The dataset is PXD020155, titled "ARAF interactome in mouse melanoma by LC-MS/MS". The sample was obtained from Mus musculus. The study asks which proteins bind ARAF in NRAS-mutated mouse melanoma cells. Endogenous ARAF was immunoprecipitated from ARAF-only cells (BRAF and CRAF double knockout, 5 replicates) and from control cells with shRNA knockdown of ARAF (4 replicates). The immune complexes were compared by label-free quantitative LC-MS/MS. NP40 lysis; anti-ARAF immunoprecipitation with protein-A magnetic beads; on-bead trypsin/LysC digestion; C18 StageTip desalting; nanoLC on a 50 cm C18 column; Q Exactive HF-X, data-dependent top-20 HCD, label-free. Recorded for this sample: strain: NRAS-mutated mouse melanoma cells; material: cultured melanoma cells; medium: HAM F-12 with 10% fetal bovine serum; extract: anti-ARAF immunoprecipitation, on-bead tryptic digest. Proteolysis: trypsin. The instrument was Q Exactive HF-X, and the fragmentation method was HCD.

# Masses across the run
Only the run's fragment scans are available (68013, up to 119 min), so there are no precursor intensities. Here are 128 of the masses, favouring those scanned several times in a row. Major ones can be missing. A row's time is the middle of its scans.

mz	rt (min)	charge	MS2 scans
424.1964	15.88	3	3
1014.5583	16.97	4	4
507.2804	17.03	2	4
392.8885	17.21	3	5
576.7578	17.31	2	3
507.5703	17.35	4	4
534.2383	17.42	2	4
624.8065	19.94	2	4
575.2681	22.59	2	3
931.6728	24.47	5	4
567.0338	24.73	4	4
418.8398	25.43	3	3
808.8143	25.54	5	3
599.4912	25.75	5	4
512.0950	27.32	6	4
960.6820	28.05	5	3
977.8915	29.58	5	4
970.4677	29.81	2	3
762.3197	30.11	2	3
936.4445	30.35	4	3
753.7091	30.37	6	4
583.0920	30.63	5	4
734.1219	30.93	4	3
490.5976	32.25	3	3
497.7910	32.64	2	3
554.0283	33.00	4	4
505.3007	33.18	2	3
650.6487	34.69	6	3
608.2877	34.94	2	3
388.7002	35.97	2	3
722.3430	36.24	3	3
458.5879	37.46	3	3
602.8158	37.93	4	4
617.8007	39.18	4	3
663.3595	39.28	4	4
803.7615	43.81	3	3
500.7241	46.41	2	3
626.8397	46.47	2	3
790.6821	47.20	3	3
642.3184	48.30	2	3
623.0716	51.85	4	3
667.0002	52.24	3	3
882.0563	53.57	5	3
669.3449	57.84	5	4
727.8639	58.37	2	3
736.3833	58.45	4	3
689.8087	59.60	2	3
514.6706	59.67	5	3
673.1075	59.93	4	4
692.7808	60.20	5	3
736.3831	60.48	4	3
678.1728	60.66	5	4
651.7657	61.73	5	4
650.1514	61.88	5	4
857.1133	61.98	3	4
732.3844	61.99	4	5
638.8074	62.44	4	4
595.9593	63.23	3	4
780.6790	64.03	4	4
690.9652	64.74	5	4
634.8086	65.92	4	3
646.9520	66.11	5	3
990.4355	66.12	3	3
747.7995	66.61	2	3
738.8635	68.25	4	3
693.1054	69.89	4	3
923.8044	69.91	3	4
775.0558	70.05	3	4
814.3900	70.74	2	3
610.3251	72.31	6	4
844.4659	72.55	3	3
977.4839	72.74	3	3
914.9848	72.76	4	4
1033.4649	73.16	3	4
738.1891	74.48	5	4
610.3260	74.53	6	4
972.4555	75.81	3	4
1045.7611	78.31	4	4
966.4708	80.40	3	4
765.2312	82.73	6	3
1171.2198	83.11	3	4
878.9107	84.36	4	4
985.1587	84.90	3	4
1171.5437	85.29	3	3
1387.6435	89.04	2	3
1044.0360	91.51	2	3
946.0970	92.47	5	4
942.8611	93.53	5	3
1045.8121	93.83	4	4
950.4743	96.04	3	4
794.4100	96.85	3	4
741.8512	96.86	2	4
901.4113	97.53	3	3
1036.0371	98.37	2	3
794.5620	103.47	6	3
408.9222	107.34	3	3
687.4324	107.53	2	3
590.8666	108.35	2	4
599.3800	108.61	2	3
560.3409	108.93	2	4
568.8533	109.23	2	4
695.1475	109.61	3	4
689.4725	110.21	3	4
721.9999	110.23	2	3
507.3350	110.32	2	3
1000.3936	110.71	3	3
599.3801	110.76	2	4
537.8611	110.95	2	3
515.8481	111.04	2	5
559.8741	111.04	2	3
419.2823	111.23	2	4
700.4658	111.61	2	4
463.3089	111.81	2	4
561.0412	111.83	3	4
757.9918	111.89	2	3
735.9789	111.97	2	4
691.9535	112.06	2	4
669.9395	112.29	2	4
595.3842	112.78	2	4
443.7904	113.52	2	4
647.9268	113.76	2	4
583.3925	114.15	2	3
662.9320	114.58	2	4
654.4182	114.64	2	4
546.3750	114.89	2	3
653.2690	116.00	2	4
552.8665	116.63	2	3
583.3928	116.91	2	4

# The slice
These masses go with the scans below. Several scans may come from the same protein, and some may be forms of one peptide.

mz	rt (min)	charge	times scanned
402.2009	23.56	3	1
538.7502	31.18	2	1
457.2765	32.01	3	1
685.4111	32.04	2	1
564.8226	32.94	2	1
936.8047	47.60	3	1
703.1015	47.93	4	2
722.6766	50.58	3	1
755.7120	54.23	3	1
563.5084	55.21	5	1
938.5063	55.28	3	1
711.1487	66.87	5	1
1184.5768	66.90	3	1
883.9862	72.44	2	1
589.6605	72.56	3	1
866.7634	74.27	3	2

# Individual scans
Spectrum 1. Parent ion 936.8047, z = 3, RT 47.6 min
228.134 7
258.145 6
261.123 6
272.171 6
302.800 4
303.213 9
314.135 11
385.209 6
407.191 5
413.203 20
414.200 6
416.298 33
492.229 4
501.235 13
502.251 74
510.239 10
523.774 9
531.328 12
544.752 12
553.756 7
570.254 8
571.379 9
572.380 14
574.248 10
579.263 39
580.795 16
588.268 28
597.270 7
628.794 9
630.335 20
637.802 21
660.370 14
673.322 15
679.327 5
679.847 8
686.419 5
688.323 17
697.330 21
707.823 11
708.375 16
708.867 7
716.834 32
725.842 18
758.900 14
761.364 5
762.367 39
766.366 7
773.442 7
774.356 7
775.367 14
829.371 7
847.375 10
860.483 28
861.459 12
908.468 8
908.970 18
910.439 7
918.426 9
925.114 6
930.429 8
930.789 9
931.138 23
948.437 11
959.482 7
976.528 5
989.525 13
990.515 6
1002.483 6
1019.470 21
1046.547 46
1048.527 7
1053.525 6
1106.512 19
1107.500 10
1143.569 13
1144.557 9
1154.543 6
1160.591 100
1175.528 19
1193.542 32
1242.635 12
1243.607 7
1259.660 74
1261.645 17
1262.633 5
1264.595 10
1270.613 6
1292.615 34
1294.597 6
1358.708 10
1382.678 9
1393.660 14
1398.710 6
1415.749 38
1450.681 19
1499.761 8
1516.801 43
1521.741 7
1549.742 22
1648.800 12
What each peak is: int(VTG) = 258.145, y2 = 303.213, y3 = 416.298, b10-H2O(2+) = 501.235, b10(2+) = 510.239, y9(2+) = 523.774, y4 = 531.328, b11-H2O(2+) = 544.752, b11(2+) = 553.756, y10(2+) = 580.795, b12-H2O(2+) = 588.268, b12(2+) = 597.270, y11(2+) = 630.335, b13-H2O(2+) = 637.802, y5 = 660.370, b6 = 673.322, b14-H2O(2+) = 688.323, b14(2+) = 697.330, y13(2+) = 708.375, b15-H2O(2+) = 716.834, b15(2+) = 725.842, y14(2+) = 758.900, b16-H2O(2+) = 766.366, y6 = 773.442, b16(2+) = 775.367, y7 = 860.483, b19(2+) = 910.439, b9-H2O = 930.429, precursor-H2O(3+) = 930.789, precursor-NH3(3+) = 931.138, b9 = 948.437, y8 = 989.525, b10 = 1019.470, y9 = 1046.547, b11 = 1106.512, y10-NH3 = 1143.569, y10 = 1160.591, b12-H2O = 1175.528, b12 = 1193.542, y11-NH3 = 1242.635, y11 = 1259.660, y24(2+) = 1261.645, b13 = 1292.615, y12 = 1358.708, b14 = 1393.660, y13-NH3 = 1398.710, y13 = 1415.749, b15 = 1450.681, y14-NH3 = 1499.761, y14 = 1516.801, a16 = 1521.741, b16 = 1549.742, b17 = 1648.800
Ranking:
1. NATTRETSSASSVTGVVNGESLEDIRK (almost certain, 99%)
Protein: Protein HIRA (Hira, Q61666)

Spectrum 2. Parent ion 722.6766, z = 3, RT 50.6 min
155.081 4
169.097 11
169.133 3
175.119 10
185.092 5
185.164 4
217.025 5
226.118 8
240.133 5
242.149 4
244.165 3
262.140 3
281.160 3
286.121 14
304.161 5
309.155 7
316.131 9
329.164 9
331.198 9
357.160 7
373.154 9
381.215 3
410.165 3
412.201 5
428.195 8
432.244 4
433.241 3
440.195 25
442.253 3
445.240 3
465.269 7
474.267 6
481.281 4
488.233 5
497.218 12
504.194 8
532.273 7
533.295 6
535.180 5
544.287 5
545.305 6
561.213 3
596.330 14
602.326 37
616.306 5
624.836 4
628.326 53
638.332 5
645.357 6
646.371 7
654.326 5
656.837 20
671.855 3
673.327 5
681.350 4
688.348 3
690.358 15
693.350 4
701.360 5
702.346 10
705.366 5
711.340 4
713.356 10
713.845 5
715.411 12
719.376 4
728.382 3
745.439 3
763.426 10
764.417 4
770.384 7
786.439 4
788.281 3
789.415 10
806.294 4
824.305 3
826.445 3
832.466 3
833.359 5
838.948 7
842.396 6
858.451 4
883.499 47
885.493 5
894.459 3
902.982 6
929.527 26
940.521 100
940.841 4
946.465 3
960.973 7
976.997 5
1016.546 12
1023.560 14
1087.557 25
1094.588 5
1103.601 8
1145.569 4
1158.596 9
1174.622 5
What each peak is: y3 = 331.198, y4 = 432.244, y9(2+) = 465.269, y5 = 533.295, b5 = 535.180, y6 = 646.371, y14(2+) = 671.855, y7 = 745.439, b8-H2O = 806.294, b8 = 824.305, y8 = 832.466, y9 = 929.527, y10 = 1016.546, y11 = 1103.601, y12 = 1174.622
Ranking:
1. DSM[+15.9949]NATSTPAASSPSVLTTPSK (highly likely, 90%)
Protein: Protein HIRA (Hira, Q61666)
Probable co-eluting peptide: MGPAM[+15.9949]GPALGAGIER (2+), giving y1 = 175.119, b3 = 286.121, y2 = 304.161, b4 = 357.160, y4 = 474.267, b5 = 504.194, y5 = 545.305, b6 = 561.213, y6 = 602.326, y7 = 715.411, y8 = 786.439, y9 = 883.499, y10 = 940.521, y11 = 1087.557, y12 = 1158.596

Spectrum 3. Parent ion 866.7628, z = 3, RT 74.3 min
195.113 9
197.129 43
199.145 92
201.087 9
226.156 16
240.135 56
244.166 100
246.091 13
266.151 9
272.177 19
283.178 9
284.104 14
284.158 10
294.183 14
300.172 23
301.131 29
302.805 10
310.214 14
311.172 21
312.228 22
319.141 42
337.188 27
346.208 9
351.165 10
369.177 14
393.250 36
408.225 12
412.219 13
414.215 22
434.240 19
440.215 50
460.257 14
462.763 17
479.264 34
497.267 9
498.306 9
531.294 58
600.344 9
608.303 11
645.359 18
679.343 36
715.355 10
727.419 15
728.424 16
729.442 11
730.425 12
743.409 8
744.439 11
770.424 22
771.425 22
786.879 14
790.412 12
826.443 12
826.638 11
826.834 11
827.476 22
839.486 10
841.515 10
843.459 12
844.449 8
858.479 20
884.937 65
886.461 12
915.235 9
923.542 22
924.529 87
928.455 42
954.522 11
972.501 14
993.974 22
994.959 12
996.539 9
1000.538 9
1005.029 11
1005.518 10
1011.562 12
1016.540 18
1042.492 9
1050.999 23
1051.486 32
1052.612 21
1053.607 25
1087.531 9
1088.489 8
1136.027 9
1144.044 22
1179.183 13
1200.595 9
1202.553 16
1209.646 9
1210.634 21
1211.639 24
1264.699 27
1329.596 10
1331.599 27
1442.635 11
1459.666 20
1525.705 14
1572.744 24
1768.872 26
What each peak is: b2 = 199.145, y2-H2O = 226.156, y2 = 244.166, int(PVL) = 310.214, b3 = 312.228, int(IWN) = 414.215, b4 = 498.306, y5 = 600.344, y6 = 715.355, y13(2+) = 786.879, y7-NH3 = 826.443, y7 = 843.459, y15(2+) = 884.937, y16(2+) = 928.455, y8 = 972.501, y17(2+) = 993.974, y18-NH3(2+) = 1042.492, y18(2+) = 1050.999, y9 = 1087.531, y19(2+) = 1144.044, y20(2+) = 1200.595, y10 = 1202.553, y11 = 1331.599, y12-NH3 = 1442.635, y12 = 1459.666, y13 = 1572.744, y15 = 1768.872
Ranking:
1. VVIWNMSPVLQEDDEKDENIPK (almost certain, 99%)
Protein: Protein HIRA (Hira, Q61666)

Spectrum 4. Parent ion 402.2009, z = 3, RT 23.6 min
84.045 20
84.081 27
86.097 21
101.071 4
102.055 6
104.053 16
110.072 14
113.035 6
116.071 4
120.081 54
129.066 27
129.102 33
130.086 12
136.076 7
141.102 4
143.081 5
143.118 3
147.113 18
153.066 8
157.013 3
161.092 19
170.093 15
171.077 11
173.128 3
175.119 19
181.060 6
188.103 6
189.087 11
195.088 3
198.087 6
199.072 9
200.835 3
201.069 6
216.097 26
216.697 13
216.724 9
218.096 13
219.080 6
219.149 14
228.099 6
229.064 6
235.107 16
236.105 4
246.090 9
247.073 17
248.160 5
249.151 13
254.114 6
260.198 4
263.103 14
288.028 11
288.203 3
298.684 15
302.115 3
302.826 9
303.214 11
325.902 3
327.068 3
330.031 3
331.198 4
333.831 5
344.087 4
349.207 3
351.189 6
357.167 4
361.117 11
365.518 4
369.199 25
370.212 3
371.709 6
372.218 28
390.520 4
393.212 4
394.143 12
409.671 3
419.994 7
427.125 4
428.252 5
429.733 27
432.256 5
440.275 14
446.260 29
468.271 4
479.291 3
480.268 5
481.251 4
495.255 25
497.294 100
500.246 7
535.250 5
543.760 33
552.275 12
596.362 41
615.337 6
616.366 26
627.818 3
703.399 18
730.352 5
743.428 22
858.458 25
What each peak is: immonium K-NH3 = 84.081, immonium M = 104.053, immonium H = 110.072, immonium F = 120.081, y1-H2O = 129.102, y1-NH3 = 130.086, y1 = 147.113, a2 = 188.103, int(GH) = 195.088, b2-H2O = 198.087, b2-NH3 = 199.072, b2 = 216.097, int(NM-CO) = 218.096, int(MD-CO) = 219.080, int(DF-CO) = 235.107, int(NM) = 246.090, int(MD) = 247.073, y4(2+) = 249.151, int(DF) = 263.103, y5(2+) = 298.684, y2 = 303.214, int(GHR) = 351.189, int(NMD) = 361.117, y6(2+) = 372.218, int(MDF) = 394.143, y7(2+) = 429.733, y3 = 440.275, y4-NH3 = 480.268, y8(2+) = 495.255, y4 = 497.294, y9-NH3(2+) = 543.760, y9(2+) = 552.275, y5 = 596.362, y6 = 743.428, y7 = 858.458
Ranking:
1. TNMDFVGHRK (almost certain, 99%)
Protein: Protein HIRA (Hira, Q61666)

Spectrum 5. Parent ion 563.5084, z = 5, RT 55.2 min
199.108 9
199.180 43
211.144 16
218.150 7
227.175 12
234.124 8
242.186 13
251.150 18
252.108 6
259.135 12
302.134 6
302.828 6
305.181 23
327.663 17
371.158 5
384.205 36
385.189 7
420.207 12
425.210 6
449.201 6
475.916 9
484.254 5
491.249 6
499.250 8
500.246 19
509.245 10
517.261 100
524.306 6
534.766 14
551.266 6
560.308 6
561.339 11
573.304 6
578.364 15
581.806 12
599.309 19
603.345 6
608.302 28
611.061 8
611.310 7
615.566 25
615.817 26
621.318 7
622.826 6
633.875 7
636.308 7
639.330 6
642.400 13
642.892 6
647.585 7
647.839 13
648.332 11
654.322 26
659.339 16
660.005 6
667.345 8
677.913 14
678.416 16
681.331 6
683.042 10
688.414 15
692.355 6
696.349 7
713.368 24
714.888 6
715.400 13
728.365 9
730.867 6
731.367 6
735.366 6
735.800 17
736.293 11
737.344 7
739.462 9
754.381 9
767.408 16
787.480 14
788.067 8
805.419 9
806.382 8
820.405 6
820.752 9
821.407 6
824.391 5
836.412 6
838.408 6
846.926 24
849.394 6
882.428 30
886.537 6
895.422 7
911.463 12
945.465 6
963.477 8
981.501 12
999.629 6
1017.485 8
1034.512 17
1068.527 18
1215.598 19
What each peak is: int(PT) = 199.108, a2 = 199.180, int(PI) = 211.144, b4-NH3(2+) = 218.150, b2 = 227.175, int(LK) = 242.186, int(IH) = 251.150, int(NH) = 252.108, y5(2+) = 259.135, int(SVD) = 302.134, y3 = 305.181, y6(2+) = 327.663, int(PDGT) = 371.158, y7(2+) = 384.205, int(PTW) = 385.189, y4 = 420.207, int(FSVD) = 449.201, y13(3+) = 475.916, int(PTWV) = 484.254, y9(2+) = 491.249, y5-H2O = 499.250, y5 = 517.261, y10(2+) = 534.766, y11-H2O(2+) = 599.309, y11(2+) = 608.302, y17(3+) = 621.318, y6-H2O = 636.308, y6 = 654.322, y18(3+) = 659.339, b18(3+) = 683.042, y19(3+) = 692.355, y13(2+) = 713.368, b6 = 739.462, y20(3+) = 754.381, y7 = 767.408, y21(3+) = 788.067, y22(3+) = 820.405, y8 = 882.428, y9-H2O = 963.477, y9 = 981.501, y10 = 1068.527, y11 = 1215.598
Ranking:
1. LLKPTWVNHNGKPIFSVDIHPDGTK (almost certain, 99%)
Protein: Protein HIRA (Hira, Q61666)

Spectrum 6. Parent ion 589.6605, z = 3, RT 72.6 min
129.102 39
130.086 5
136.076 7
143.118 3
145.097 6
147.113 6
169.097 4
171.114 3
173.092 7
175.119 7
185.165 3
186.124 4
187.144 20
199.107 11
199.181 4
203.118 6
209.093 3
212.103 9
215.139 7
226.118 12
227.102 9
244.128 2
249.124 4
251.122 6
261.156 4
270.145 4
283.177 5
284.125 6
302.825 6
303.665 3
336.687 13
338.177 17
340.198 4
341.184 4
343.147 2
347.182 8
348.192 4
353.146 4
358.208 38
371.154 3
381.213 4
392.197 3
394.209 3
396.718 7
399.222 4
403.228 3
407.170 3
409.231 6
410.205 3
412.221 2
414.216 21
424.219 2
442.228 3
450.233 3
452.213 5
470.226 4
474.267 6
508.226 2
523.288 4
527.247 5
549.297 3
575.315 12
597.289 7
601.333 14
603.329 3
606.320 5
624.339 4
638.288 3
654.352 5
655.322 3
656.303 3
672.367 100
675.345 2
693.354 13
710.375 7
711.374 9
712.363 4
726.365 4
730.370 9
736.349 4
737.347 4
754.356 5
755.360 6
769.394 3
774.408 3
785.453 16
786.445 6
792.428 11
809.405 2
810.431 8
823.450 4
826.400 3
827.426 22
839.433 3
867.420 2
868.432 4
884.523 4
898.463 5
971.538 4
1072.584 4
What each peak is: a2 = 145.097, b2 = 173.092, y1 = 175.119, int(PGA) = 226.118, b3 = 270.145, y6(2+) = 336.687, int(PSLT) = 399.222, y3 = 403.228, int(PGAPS) = 410.205, y4 = 474.267, int(PGAPSL) = 523.288, y5 = 575.315, y6-H2O = 654.352, y6 = 672.367, y7 = 785.453, y8 = 884.523
Ranking:
1. ATPGAPSLTSVIPTAVER (almost certain, 99%)
Protein: Protein HIRA (Hira, Q61666)
Probable co-eluting peptide: FMQTFVLAPEGSVPNK (3+), giving y1 = 147.113, y2 = 261.156, y3 = 358.208, y6 = 601.333, y7 = 730.370, b6 = 754.356, y8 = 827.426, y9 = 898.463

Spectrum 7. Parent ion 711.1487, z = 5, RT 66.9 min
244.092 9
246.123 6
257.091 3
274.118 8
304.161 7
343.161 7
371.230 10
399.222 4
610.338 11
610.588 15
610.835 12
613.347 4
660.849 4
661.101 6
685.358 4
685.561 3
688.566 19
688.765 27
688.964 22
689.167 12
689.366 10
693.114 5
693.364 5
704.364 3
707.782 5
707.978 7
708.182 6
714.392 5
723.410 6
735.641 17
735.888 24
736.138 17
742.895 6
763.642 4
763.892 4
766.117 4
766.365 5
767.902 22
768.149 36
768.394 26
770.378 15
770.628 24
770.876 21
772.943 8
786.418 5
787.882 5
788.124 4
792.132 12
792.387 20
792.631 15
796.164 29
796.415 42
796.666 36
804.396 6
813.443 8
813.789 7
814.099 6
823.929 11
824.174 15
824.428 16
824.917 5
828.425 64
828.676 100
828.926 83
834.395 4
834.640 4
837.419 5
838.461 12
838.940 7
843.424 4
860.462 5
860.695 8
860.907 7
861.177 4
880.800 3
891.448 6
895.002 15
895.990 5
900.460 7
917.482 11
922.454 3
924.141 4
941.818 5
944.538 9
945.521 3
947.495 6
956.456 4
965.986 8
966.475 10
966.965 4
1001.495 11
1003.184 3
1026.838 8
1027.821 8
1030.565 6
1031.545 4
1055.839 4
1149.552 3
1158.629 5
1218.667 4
What each peak is: y12(2+) = 714.392, y13(2+) = 742.895, y21(3+) = 766.365, y14(2+) = 786.418, y6 = 804.396, y15(2+) = 843.424, y24(3+) = 891.448, y16(2+) = 900.460, y7 = 917.482, y17(2+) = 965.986, y18(2+) = 1001.495, y28(3+) = 1026.838, y8 = 1030.565, y29(3+) = 1055.839, y9 = 1158.629
Ranking:
1. LSWSPDGHYLVSAHAMNNSGPTAQIIEREGWK (highly likely, 90%)
Protein: Protein HIRA (Hira, Q61666)

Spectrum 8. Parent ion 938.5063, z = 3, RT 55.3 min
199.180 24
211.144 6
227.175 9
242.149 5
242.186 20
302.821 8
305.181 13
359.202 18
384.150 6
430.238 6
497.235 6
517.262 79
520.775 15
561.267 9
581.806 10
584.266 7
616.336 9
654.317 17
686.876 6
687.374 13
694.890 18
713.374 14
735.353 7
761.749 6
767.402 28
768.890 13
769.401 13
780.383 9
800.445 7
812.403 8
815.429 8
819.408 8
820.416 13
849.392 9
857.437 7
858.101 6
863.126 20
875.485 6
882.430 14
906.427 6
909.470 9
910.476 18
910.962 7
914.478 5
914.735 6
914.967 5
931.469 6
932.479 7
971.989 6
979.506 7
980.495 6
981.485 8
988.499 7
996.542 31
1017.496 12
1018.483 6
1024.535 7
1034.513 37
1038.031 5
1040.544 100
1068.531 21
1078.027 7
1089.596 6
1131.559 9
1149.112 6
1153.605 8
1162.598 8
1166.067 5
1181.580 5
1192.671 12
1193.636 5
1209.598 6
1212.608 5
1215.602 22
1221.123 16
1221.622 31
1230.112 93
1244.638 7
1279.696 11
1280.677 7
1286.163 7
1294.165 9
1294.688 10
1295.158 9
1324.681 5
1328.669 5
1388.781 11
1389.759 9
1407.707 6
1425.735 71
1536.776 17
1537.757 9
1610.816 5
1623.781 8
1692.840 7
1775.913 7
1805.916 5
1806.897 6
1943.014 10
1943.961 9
The same neutral mass as scan 5, at another charge and at about the same time. The peaks in common include scan 5's y6, y7, y8, y9, y10, y11, y13(2+) and y22(3+).
What each peak is: a2 = 199.180, int(PI) = 211.144, b2 = 227.175, int(LK) = 242.186, y3 = 305.181, y5 = 517.262, y6 = 654.317, b12(2+) = 694.890, y13(2+) = 713.374, int(PTWVNH) = 735.353, y7 = 767.402, y22(3+) = 820.416, y8 = 882.430, y17(2+) = 931.469, y18-H2O(2+) = 979.506, y9 = 981.485, y18(2+) = 988.499, y19(2+) = 1038.031, y10 = 1068.531, b20(2+) = 1149.112, y21(2+) = 1181.580, y11 = 1215.602, y22-H2O(2+) = 1221.123, y22-NH3(2+) = 1221.622, y22(2+) = 1230.112, y23(2+) = 1294.165, y12 = 1328.669, b12 = 1388.781, y13-H2O = 1407.707, y13 = 1425.735, y14-NH3 = 1536.776
Ranking:
1. LLKPTWVNHNGKPIFSVDIHPDGTK (almost certain, 99%)
Protein: Protein HIRA (Hira, Q61666)

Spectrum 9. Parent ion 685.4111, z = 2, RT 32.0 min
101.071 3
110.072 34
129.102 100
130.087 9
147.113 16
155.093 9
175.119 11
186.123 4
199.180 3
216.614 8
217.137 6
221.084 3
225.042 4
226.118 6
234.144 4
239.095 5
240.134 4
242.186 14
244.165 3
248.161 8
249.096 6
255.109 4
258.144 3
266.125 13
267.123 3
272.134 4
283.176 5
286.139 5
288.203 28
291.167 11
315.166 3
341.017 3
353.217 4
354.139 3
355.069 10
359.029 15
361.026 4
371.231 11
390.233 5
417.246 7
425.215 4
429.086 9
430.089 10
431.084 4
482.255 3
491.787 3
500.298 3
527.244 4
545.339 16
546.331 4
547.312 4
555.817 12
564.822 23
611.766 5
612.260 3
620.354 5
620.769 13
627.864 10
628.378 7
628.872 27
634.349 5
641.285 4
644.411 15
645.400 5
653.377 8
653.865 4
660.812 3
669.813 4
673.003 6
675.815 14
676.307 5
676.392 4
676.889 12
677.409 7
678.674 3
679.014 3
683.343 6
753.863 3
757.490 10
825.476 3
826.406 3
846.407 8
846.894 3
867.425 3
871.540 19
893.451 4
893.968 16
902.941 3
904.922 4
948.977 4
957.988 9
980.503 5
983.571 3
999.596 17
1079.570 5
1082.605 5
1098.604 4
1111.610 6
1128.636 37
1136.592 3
What each peak is: immonium Q = 101.071, y1 = 175.119, b2 = 242.186, y2 = 288.203, b3-H2O = 353.217, b3 = 371.231, y3 = 417.246, b4-NH3 = 482.255, y8-NH3(2+) = 491.787, y8(2+) = 500.298, y4 = 545.339, y9-H2O(2+) = 555.817, y9(2+) = 564.822, y10-NH3(2+) = 620.354, y10(2+) = 628.872, y5 = 644.411, precursor-NH3(2+) = 676.889, y6 = 757.490, b7 = 825.476, y7 = 871.540, y8 = 999.596, b9 = 1082.605, y9-NH3 = 1111.610, y9 = 1128.636
Ranking:
1. LKEQNLVKELR (almost certain, 99%)
Protein: Protein HIRA (Hira, Q61666)

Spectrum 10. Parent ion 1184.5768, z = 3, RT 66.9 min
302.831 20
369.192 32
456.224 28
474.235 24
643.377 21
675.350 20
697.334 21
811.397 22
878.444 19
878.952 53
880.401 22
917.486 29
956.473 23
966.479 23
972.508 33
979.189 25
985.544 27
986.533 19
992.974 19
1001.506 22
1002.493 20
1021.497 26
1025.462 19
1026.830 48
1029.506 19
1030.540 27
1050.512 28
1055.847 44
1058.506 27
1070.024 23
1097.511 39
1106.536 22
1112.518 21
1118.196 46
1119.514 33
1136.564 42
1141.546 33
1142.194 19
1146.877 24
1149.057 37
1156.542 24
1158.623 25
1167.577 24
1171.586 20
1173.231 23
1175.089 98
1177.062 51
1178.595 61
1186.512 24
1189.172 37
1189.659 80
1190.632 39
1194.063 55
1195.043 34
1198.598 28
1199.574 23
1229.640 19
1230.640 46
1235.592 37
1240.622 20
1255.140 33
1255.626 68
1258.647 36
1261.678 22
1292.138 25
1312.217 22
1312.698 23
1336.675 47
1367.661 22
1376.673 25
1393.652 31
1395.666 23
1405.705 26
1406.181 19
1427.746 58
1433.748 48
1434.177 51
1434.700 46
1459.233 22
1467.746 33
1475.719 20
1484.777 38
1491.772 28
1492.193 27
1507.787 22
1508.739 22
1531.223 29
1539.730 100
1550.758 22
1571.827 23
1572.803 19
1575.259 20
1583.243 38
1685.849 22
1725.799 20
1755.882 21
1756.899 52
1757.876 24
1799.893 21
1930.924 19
The same neutral mass as scan 7, at another charge and at about the same time. The peaks in common include that scan's y7, y9, y18(2+) and y29(3+).
What each peak is: b3-H2O = 369.192, b4-H2O = 456.224, b4 = 474.235, y5 = 675.350, b15(2+) = 811.397, b8 = 880.401, y7 = 917.486, y18-NH3(2+) = 992.974, y18(2+) = 1001.506, b9-H2O = 1025.462, y29(3+) = 1055.847, y19(2+) = 1070.024, y31(3+) = 1146.877, y21(2+) = 1149.057, b10 = 1156.542, y9 = 1158.623, precursor-H2O(3+) = 1178.595, y22(2+) = 1198.598, y10 = 1229.640, y23(2+) = 1255.140, b11 = 1255.626, y11-H2O = 1312.698, y24(2+) = 1336.675, b13-H2O = 1395.666, y12 = 1427.746, y13-NH3 = 1467.746, y13 = 1484.777, b28-NH3(2+) = 1508.739, y28-NH3(2+) = 1531.223, y28(2+) = 1539.730, b14 = 1550.758, y14 = 1571.827, y29(2+) = 1583.243, y15 = 1685.849, y16 = 1799.893, y17 = 1930.924
Ranking:
1. LSWSPDGHYLVSAHAMNNSGPTAQIIEREGWK (almost certain, 99%)
Protein: Protein HIRA (Hira, Q61666)

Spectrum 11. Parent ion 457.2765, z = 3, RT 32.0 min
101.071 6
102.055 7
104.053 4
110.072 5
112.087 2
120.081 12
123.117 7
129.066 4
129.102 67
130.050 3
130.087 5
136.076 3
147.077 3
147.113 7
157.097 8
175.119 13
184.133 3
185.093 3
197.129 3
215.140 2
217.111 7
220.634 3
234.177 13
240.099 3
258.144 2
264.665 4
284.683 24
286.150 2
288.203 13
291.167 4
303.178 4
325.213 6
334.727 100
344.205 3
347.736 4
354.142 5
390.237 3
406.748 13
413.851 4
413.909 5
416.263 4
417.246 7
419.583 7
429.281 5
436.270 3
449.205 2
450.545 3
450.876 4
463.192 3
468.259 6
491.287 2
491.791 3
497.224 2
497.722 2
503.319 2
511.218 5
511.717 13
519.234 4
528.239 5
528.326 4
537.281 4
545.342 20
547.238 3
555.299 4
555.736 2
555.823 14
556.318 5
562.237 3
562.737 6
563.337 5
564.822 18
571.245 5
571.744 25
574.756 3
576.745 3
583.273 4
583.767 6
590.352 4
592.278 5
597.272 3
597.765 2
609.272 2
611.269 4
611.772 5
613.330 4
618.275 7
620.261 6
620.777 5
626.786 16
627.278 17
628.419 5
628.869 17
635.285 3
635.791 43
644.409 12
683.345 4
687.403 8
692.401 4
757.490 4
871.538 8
Same neutral mass as scan 9, in a different charge state and at about the same time. Shared peaks include scan 9's y2, y3, y4, y5, y6, y7, y9(2+) and y10(2+).
What each peak is: immonium Q = 101.071, immonium E = 102.055, immonium R-NH3 = 112.087, y1 = 175.119, y2 = 288.203, y3 = 417.246, y10(3+) = 419.583, y7(2+) = 436.270, y8-NH3(2+) = 491.791, y4 = 545.342, y9(2+) = 564.822, b5 = 613.330, y10(2+) = 628.869, y5 = 644.409, y6 = 757.490, y7 = 871.538
Ranking:
1. LKEQNLVKELR (almost certain, 99%)
Protein: Protein HIRA (Hira, Q61666)
Probable co-eluting peptide: DRPVSQPSLVGSK (3+), giving y1 = 147.113, y3 = 291.167, y4 = 390.237, b4 = 468.259, y5 = 503.319, y6 = 590.352, b6 = 683.345, y7 = 687.403

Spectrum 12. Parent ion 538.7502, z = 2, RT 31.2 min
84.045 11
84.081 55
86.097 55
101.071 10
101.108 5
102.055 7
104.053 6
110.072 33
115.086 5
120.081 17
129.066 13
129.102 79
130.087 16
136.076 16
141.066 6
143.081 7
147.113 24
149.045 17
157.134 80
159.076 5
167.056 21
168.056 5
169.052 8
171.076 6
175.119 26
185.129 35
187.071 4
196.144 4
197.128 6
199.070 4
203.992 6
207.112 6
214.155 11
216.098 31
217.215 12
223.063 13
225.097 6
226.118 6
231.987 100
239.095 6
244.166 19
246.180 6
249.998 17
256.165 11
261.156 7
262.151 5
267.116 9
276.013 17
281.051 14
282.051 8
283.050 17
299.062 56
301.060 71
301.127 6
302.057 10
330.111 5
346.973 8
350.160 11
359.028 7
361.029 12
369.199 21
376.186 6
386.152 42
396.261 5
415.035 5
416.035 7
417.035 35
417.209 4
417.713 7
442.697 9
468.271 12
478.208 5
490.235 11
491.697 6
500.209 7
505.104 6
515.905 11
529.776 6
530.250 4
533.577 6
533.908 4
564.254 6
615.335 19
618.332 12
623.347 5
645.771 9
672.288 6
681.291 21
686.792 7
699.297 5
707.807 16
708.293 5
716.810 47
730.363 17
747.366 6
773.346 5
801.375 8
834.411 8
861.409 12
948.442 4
Compared with scan 4, this peptide measures about 128.10 Da lighter. Recurring here: that scan's b2. Moved by the same mass: scan 4's y2 to 175.119 (y1 here), y4 to 369.199 (y3 here), y5 to 468.271 (y4 here), y6 to 615.335 (y5 here), y7 to 730.363 (y6 here).
What each peak is: immonium M = 104.053, immonium H = 110.072, immonium F = 120.081, y1 = 175.119, b2-NH3 = 199.070, b2 = 216.098, b3-NH3 = 330.111, y3 = 369.199, b8-H2O(2+) = 442.697, y4 = 468.271, y5 = 615.335, b6 = 708.293, y6 = 730.363, y7 = 861.409
Ranking:
1. TNMDFVGHR (highly likely, 90%)
Protein: Protein HIRA (Hira, Q61666)

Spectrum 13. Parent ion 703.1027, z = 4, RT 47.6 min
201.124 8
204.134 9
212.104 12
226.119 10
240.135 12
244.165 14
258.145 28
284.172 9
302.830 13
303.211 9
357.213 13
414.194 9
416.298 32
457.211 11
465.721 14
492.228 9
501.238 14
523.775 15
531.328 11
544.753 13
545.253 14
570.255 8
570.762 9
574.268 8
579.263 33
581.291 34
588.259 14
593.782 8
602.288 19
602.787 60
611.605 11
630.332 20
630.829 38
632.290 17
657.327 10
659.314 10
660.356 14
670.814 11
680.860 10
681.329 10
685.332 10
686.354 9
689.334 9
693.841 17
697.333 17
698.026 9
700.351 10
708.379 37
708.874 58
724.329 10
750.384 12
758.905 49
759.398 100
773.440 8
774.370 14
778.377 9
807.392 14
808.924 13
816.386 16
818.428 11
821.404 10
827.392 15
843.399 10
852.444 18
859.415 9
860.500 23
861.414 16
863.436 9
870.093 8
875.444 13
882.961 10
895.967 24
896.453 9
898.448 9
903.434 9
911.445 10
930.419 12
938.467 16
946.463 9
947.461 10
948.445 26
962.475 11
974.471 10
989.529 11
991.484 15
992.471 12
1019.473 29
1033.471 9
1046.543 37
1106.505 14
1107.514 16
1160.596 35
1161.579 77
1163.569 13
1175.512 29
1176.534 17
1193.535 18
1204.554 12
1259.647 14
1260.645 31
Against scan 1, this peptide measures about 0.99 Da heavier. The peaks in common include that scan's y3, y4, y5, y6, y7, y8, y9 and y9(2+). Shifted by that mass, divided by the ion's charge: that scan's y10 to 1161.579, y10(2+) to 581.291, y11 to 1260.645, y11(2+) to 630.829, y13(2+) to 708.874.
What each peak is: int(VT) = 201.124, int(VTG-H2O) = 240.135, int(VTG) = 258.145, y2 = 303.211, int(VTGV) = 357.213, y3 = 416.298, b9-H2O(2+) = 465.721, b10-H2O(2+) = 501.238, y9(2+) = 523.775, y4 = 531.328, b11-H2O(2+) = 544.753, b11-NH3(2+) = 545.253, y10(2+) = 581.291, b12-H2O(2+) = 588.259, y11(2+) = 630.829, y5 = 660.356, b14(2+) = 697.333, y13-NH3(2+) = 700.351, y13(2+) = 708.874, y14-H2O(2+) = 750.384, y14(2+) = 759.398, y6 = 773.440, b7 = 774.370, y15(2+) = 808.924, b17-NH3(2+) = 816.386, b8-H2O = 843.399, y16(2+) = 852.444, y7 = 860.500, b8 = 861.414, y25(3+) = 875.444, y17(2+) = 895.967, b9-H2O = 930.419, b9 = 948.445, y8 = 989.529, a10 = 991.484, b10 = 1019.473, y9 = 1046.543, b11 = 1106.505, b11+i = 1107.514, y10 = 1161.579, b12-H2O = 1175.512, b12-NH3 = 1176.534, b12 = 1193.535, y11 = 1260.645
Ranking:
1. NATTRETSSASSVTGVVN[+0.9840]GESLEDIRK (almost certain, 99%)
Protein: Protein HIRA (Hira, Q61666)

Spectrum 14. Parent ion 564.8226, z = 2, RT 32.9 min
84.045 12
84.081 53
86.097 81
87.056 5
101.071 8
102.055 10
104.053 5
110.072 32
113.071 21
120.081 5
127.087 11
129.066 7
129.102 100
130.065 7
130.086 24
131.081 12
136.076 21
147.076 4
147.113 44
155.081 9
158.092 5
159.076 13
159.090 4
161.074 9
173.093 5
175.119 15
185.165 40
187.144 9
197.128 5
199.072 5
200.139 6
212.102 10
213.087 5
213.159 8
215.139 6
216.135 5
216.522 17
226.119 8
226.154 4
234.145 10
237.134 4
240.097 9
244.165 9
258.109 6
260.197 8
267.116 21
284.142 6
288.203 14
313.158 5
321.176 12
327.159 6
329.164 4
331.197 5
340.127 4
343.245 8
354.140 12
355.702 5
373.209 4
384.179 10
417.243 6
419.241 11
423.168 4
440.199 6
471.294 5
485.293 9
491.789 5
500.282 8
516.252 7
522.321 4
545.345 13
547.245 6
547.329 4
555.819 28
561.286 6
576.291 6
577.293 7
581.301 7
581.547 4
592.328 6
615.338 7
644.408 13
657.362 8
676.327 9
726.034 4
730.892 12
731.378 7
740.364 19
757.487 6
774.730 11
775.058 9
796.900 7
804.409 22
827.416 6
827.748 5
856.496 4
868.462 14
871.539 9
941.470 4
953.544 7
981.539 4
Compared with scan 9, this peptide measures about 241.18 Da lighter. Recurring here: that scan's y1, y2, y3, y4, y5, y6 and y7.
What each peak is: immonium E-H2O = 84.045, immonium K-NH3 = 84.081, immonium L/I = 86.097, immonium N = 87.056, immonium Q = 101.071, a1 = 102.055, y1-NH3 = 158.092, y1 = 175.119, b2-H2O = 240.097, b2 = 258.109, y2 = 288.203, b3-H2O = 354.140, y3 = 417.243, y8-NH3(2+) = 491.789, y4 = 545.345, precursor-H2O(2+) = 555.819, y5 = 644.408, y6 = 757.487, y7 = 871.539
Ranking:
1. EQNLVKELR (almost certain, 99%)
Protein: Protein HIRA (Hira, Q61666)

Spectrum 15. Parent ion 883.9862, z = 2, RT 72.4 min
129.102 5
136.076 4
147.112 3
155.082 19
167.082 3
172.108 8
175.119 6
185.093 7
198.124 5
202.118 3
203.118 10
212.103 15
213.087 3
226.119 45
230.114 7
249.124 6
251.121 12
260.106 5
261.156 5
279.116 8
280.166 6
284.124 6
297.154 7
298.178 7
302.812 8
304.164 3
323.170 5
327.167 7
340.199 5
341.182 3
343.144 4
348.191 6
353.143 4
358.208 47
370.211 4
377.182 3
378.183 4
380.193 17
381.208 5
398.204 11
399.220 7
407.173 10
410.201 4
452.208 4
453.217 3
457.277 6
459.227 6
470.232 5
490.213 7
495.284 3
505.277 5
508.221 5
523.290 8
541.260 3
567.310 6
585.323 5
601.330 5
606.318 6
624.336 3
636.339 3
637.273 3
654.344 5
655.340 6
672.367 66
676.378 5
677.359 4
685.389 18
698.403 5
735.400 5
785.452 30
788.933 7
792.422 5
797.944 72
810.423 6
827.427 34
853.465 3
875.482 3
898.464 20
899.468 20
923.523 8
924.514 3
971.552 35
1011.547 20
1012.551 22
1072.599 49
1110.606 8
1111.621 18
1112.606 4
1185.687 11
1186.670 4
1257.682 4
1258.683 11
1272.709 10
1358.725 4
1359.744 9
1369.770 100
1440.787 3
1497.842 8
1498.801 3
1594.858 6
The same neutral mass as scan 6, at another charge and at about the same time. The peaks in common include scan 6's y1, y6 and y7.
What each peak is: b2-H2O = 155.082, int(PS-H2O) = 167.082, y1 = 175.119, int(PS) = 185.093, int(PGA) = 226.119, int(PSL-H2O) = 280.166, int(PSL) = 298.178, y2 = 304.164, int(PGAP) = 323.170, b4 = 327.167, a5 = 370.211, b5-H2O = 380.193, b5 = 398.204, int(PGAPS) = 410.201, int(PGAPSL) = 523.290, int(PSLTSV) = 585.323, y6-NH3 = 655.340, y6 = 672.367, y13-H2O(2+) = 676.378, b8-H2O = 677.359, y13(2+) = 685.389, y7 = 785.452, y16-H2O(2+) = 788.933, y16(2+) = 797.944, y9 = 971.552, y10 = 1072.599, y11 = 1185.687, y12 = 1272.709, y13 = 1369.770, y15 = 1497.842
Ranking:
1. ATPGAPSLTSVIPTAVER (almost certain, 99%)
Protein: Protein HIRA (Hira, Q61666)
Probable co-eluting peptide: FMQTFVLAPEGSVPNK (2+), giving y1 = 147.112, y2 = 261.156, b2 = 279.116, y3 = 358.208, b3 = 407.173, y4 = 457.277, b4 = 508.221, y6 = 601.330, y8 = 827.427, y9 = 898.464, y10 = 1011.547, y12 = 1257.682, y13 = 1358.725

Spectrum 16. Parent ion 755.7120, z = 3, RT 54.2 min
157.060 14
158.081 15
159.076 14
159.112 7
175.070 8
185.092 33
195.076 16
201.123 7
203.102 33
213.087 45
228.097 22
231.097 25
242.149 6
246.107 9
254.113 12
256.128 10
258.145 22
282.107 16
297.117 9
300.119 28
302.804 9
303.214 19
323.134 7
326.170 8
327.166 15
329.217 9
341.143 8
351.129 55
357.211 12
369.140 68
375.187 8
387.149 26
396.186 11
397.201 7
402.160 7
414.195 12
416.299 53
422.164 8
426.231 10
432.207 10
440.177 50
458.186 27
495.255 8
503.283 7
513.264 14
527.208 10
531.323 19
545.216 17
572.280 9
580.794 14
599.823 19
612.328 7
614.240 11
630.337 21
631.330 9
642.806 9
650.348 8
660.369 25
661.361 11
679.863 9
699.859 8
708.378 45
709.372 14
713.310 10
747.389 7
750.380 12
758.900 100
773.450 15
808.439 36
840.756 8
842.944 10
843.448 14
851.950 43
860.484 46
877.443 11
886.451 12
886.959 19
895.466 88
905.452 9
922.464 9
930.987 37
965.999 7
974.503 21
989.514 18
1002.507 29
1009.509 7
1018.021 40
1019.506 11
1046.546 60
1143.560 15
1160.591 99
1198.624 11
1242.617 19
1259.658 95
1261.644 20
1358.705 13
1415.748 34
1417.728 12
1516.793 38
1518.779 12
Relative to scan 1, the neutral mass is about 543.28 Da lighter. The peaks in common include that scan's y10, y10(2+), y11, y11(2+), y13, y13(2+), y14 and y14(2+).
What each peak is: int(SS-H2O) = 157.060, int(SA) = 159.076, int(SS) = 175.070, int(VT) = 201.123, a2 = 203.102, b2-H2O = 213.087, int(SSA-H2O) = 228.097, b2 = 231.097, int(SSA) = 246.107, int(VTG) = 258.145, b3-H2O = 300.119, y2 = 303.214, int(VTGV) = 357.211, int(SSVT) = 375.187, b4-H2O = 387.149, y3 = 416.299, b5-H2O = 458.186, y4 = 531.323, b6-H2O = 545.216, y10-NH3(2+) = 572.280, y10(2+) = 580.794, y11(2+) = 630.337, y5 = 660.369, y12(2+) = 679.863, y13-NH3(2+) = 699.859, y13(2+) = 708.378, y14-NH3(2+) = 750.380, y14(2+) = 758.900, y6 = 773.450, y15(2+) = 808.439, y16-H2O(2+) = 842.944, y7-NH3 = 843.448, y16(2+) = 851.950, y7 = 860.484, y17-NH3(2+) = 886.959, y17(2+) = 895.466, y18-NH3(2+) = 922.464, y18(2+) = 930.987, y19-NH3(2+) = 965.999, y19(2+) = 974.503, y8 = 989.514, y20-NH3(2+) = 1009.509, y20(2+) = 1018.021, y9 = 1046.546, y10-NH3 = 1143.560, y10 = 1160.591, y11 = 1259.658, y13 = 1415.748, y14 = 1516.793
Ranking:
1. ETSSASSVTGVVNGESLEDIRK (almost certain, 99%)
Protein: Protein HIRA (Hira, Q61666)

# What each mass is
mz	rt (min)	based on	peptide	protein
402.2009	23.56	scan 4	TNMDFVGHRK	Hira
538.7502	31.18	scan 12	TNMDFVGHR	Hira
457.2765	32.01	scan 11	LKEQNLVKELR	Hira
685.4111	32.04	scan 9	LKEQNLVKELR	Hira
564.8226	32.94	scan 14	EQNLVKELR	Hira
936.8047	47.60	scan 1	NATTRETSSASSVTGVVNGESLEDIRK	Hira
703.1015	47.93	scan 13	NATTRETSSASSVTGVVN[+0.9840]GESLEDIRK	Hira
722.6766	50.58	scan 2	DSM[+15.9949]NATSTPAASSPSVLTTPSK	Hira
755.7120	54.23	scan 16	ETSSASSVTGVVNGESLEDIRK	Hira
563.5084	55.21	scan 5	LLKPTWVNHNGKPIFSVDIHPDGTK	Hira
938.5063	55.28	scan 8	LLKPTWVNHNGKPIFSVDIHPDGTK	Hira
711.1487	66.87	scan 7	LSWSPDGHYLVSAHAMNNSGPTAQIIEREGWK	Hira
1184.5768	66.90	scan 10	LSWSPDGHYLVSAHAMNNSGPTAQIIEREGWK	Hira
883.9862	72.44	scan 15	ATPGAPSLTSVIPTAVER	Hira
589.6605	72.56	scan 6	ATPGAPSLTSVIPTAVER	Hira
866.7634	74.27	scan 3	VVIWNMSPVLQEDDEKDENIPK	Hira

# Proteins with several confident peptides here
- Scans 1, 2, 3, 4, 5, 6, 7, 8, 9, 10, 11, 12, 13, 14, 15 and 16: 11 peptides of Protein HIRA (Hira, Q61666). These scans cover residues 3-27, 40-61, 228-269, 417-443, 536-557 and 574-602 of its 1015 residues.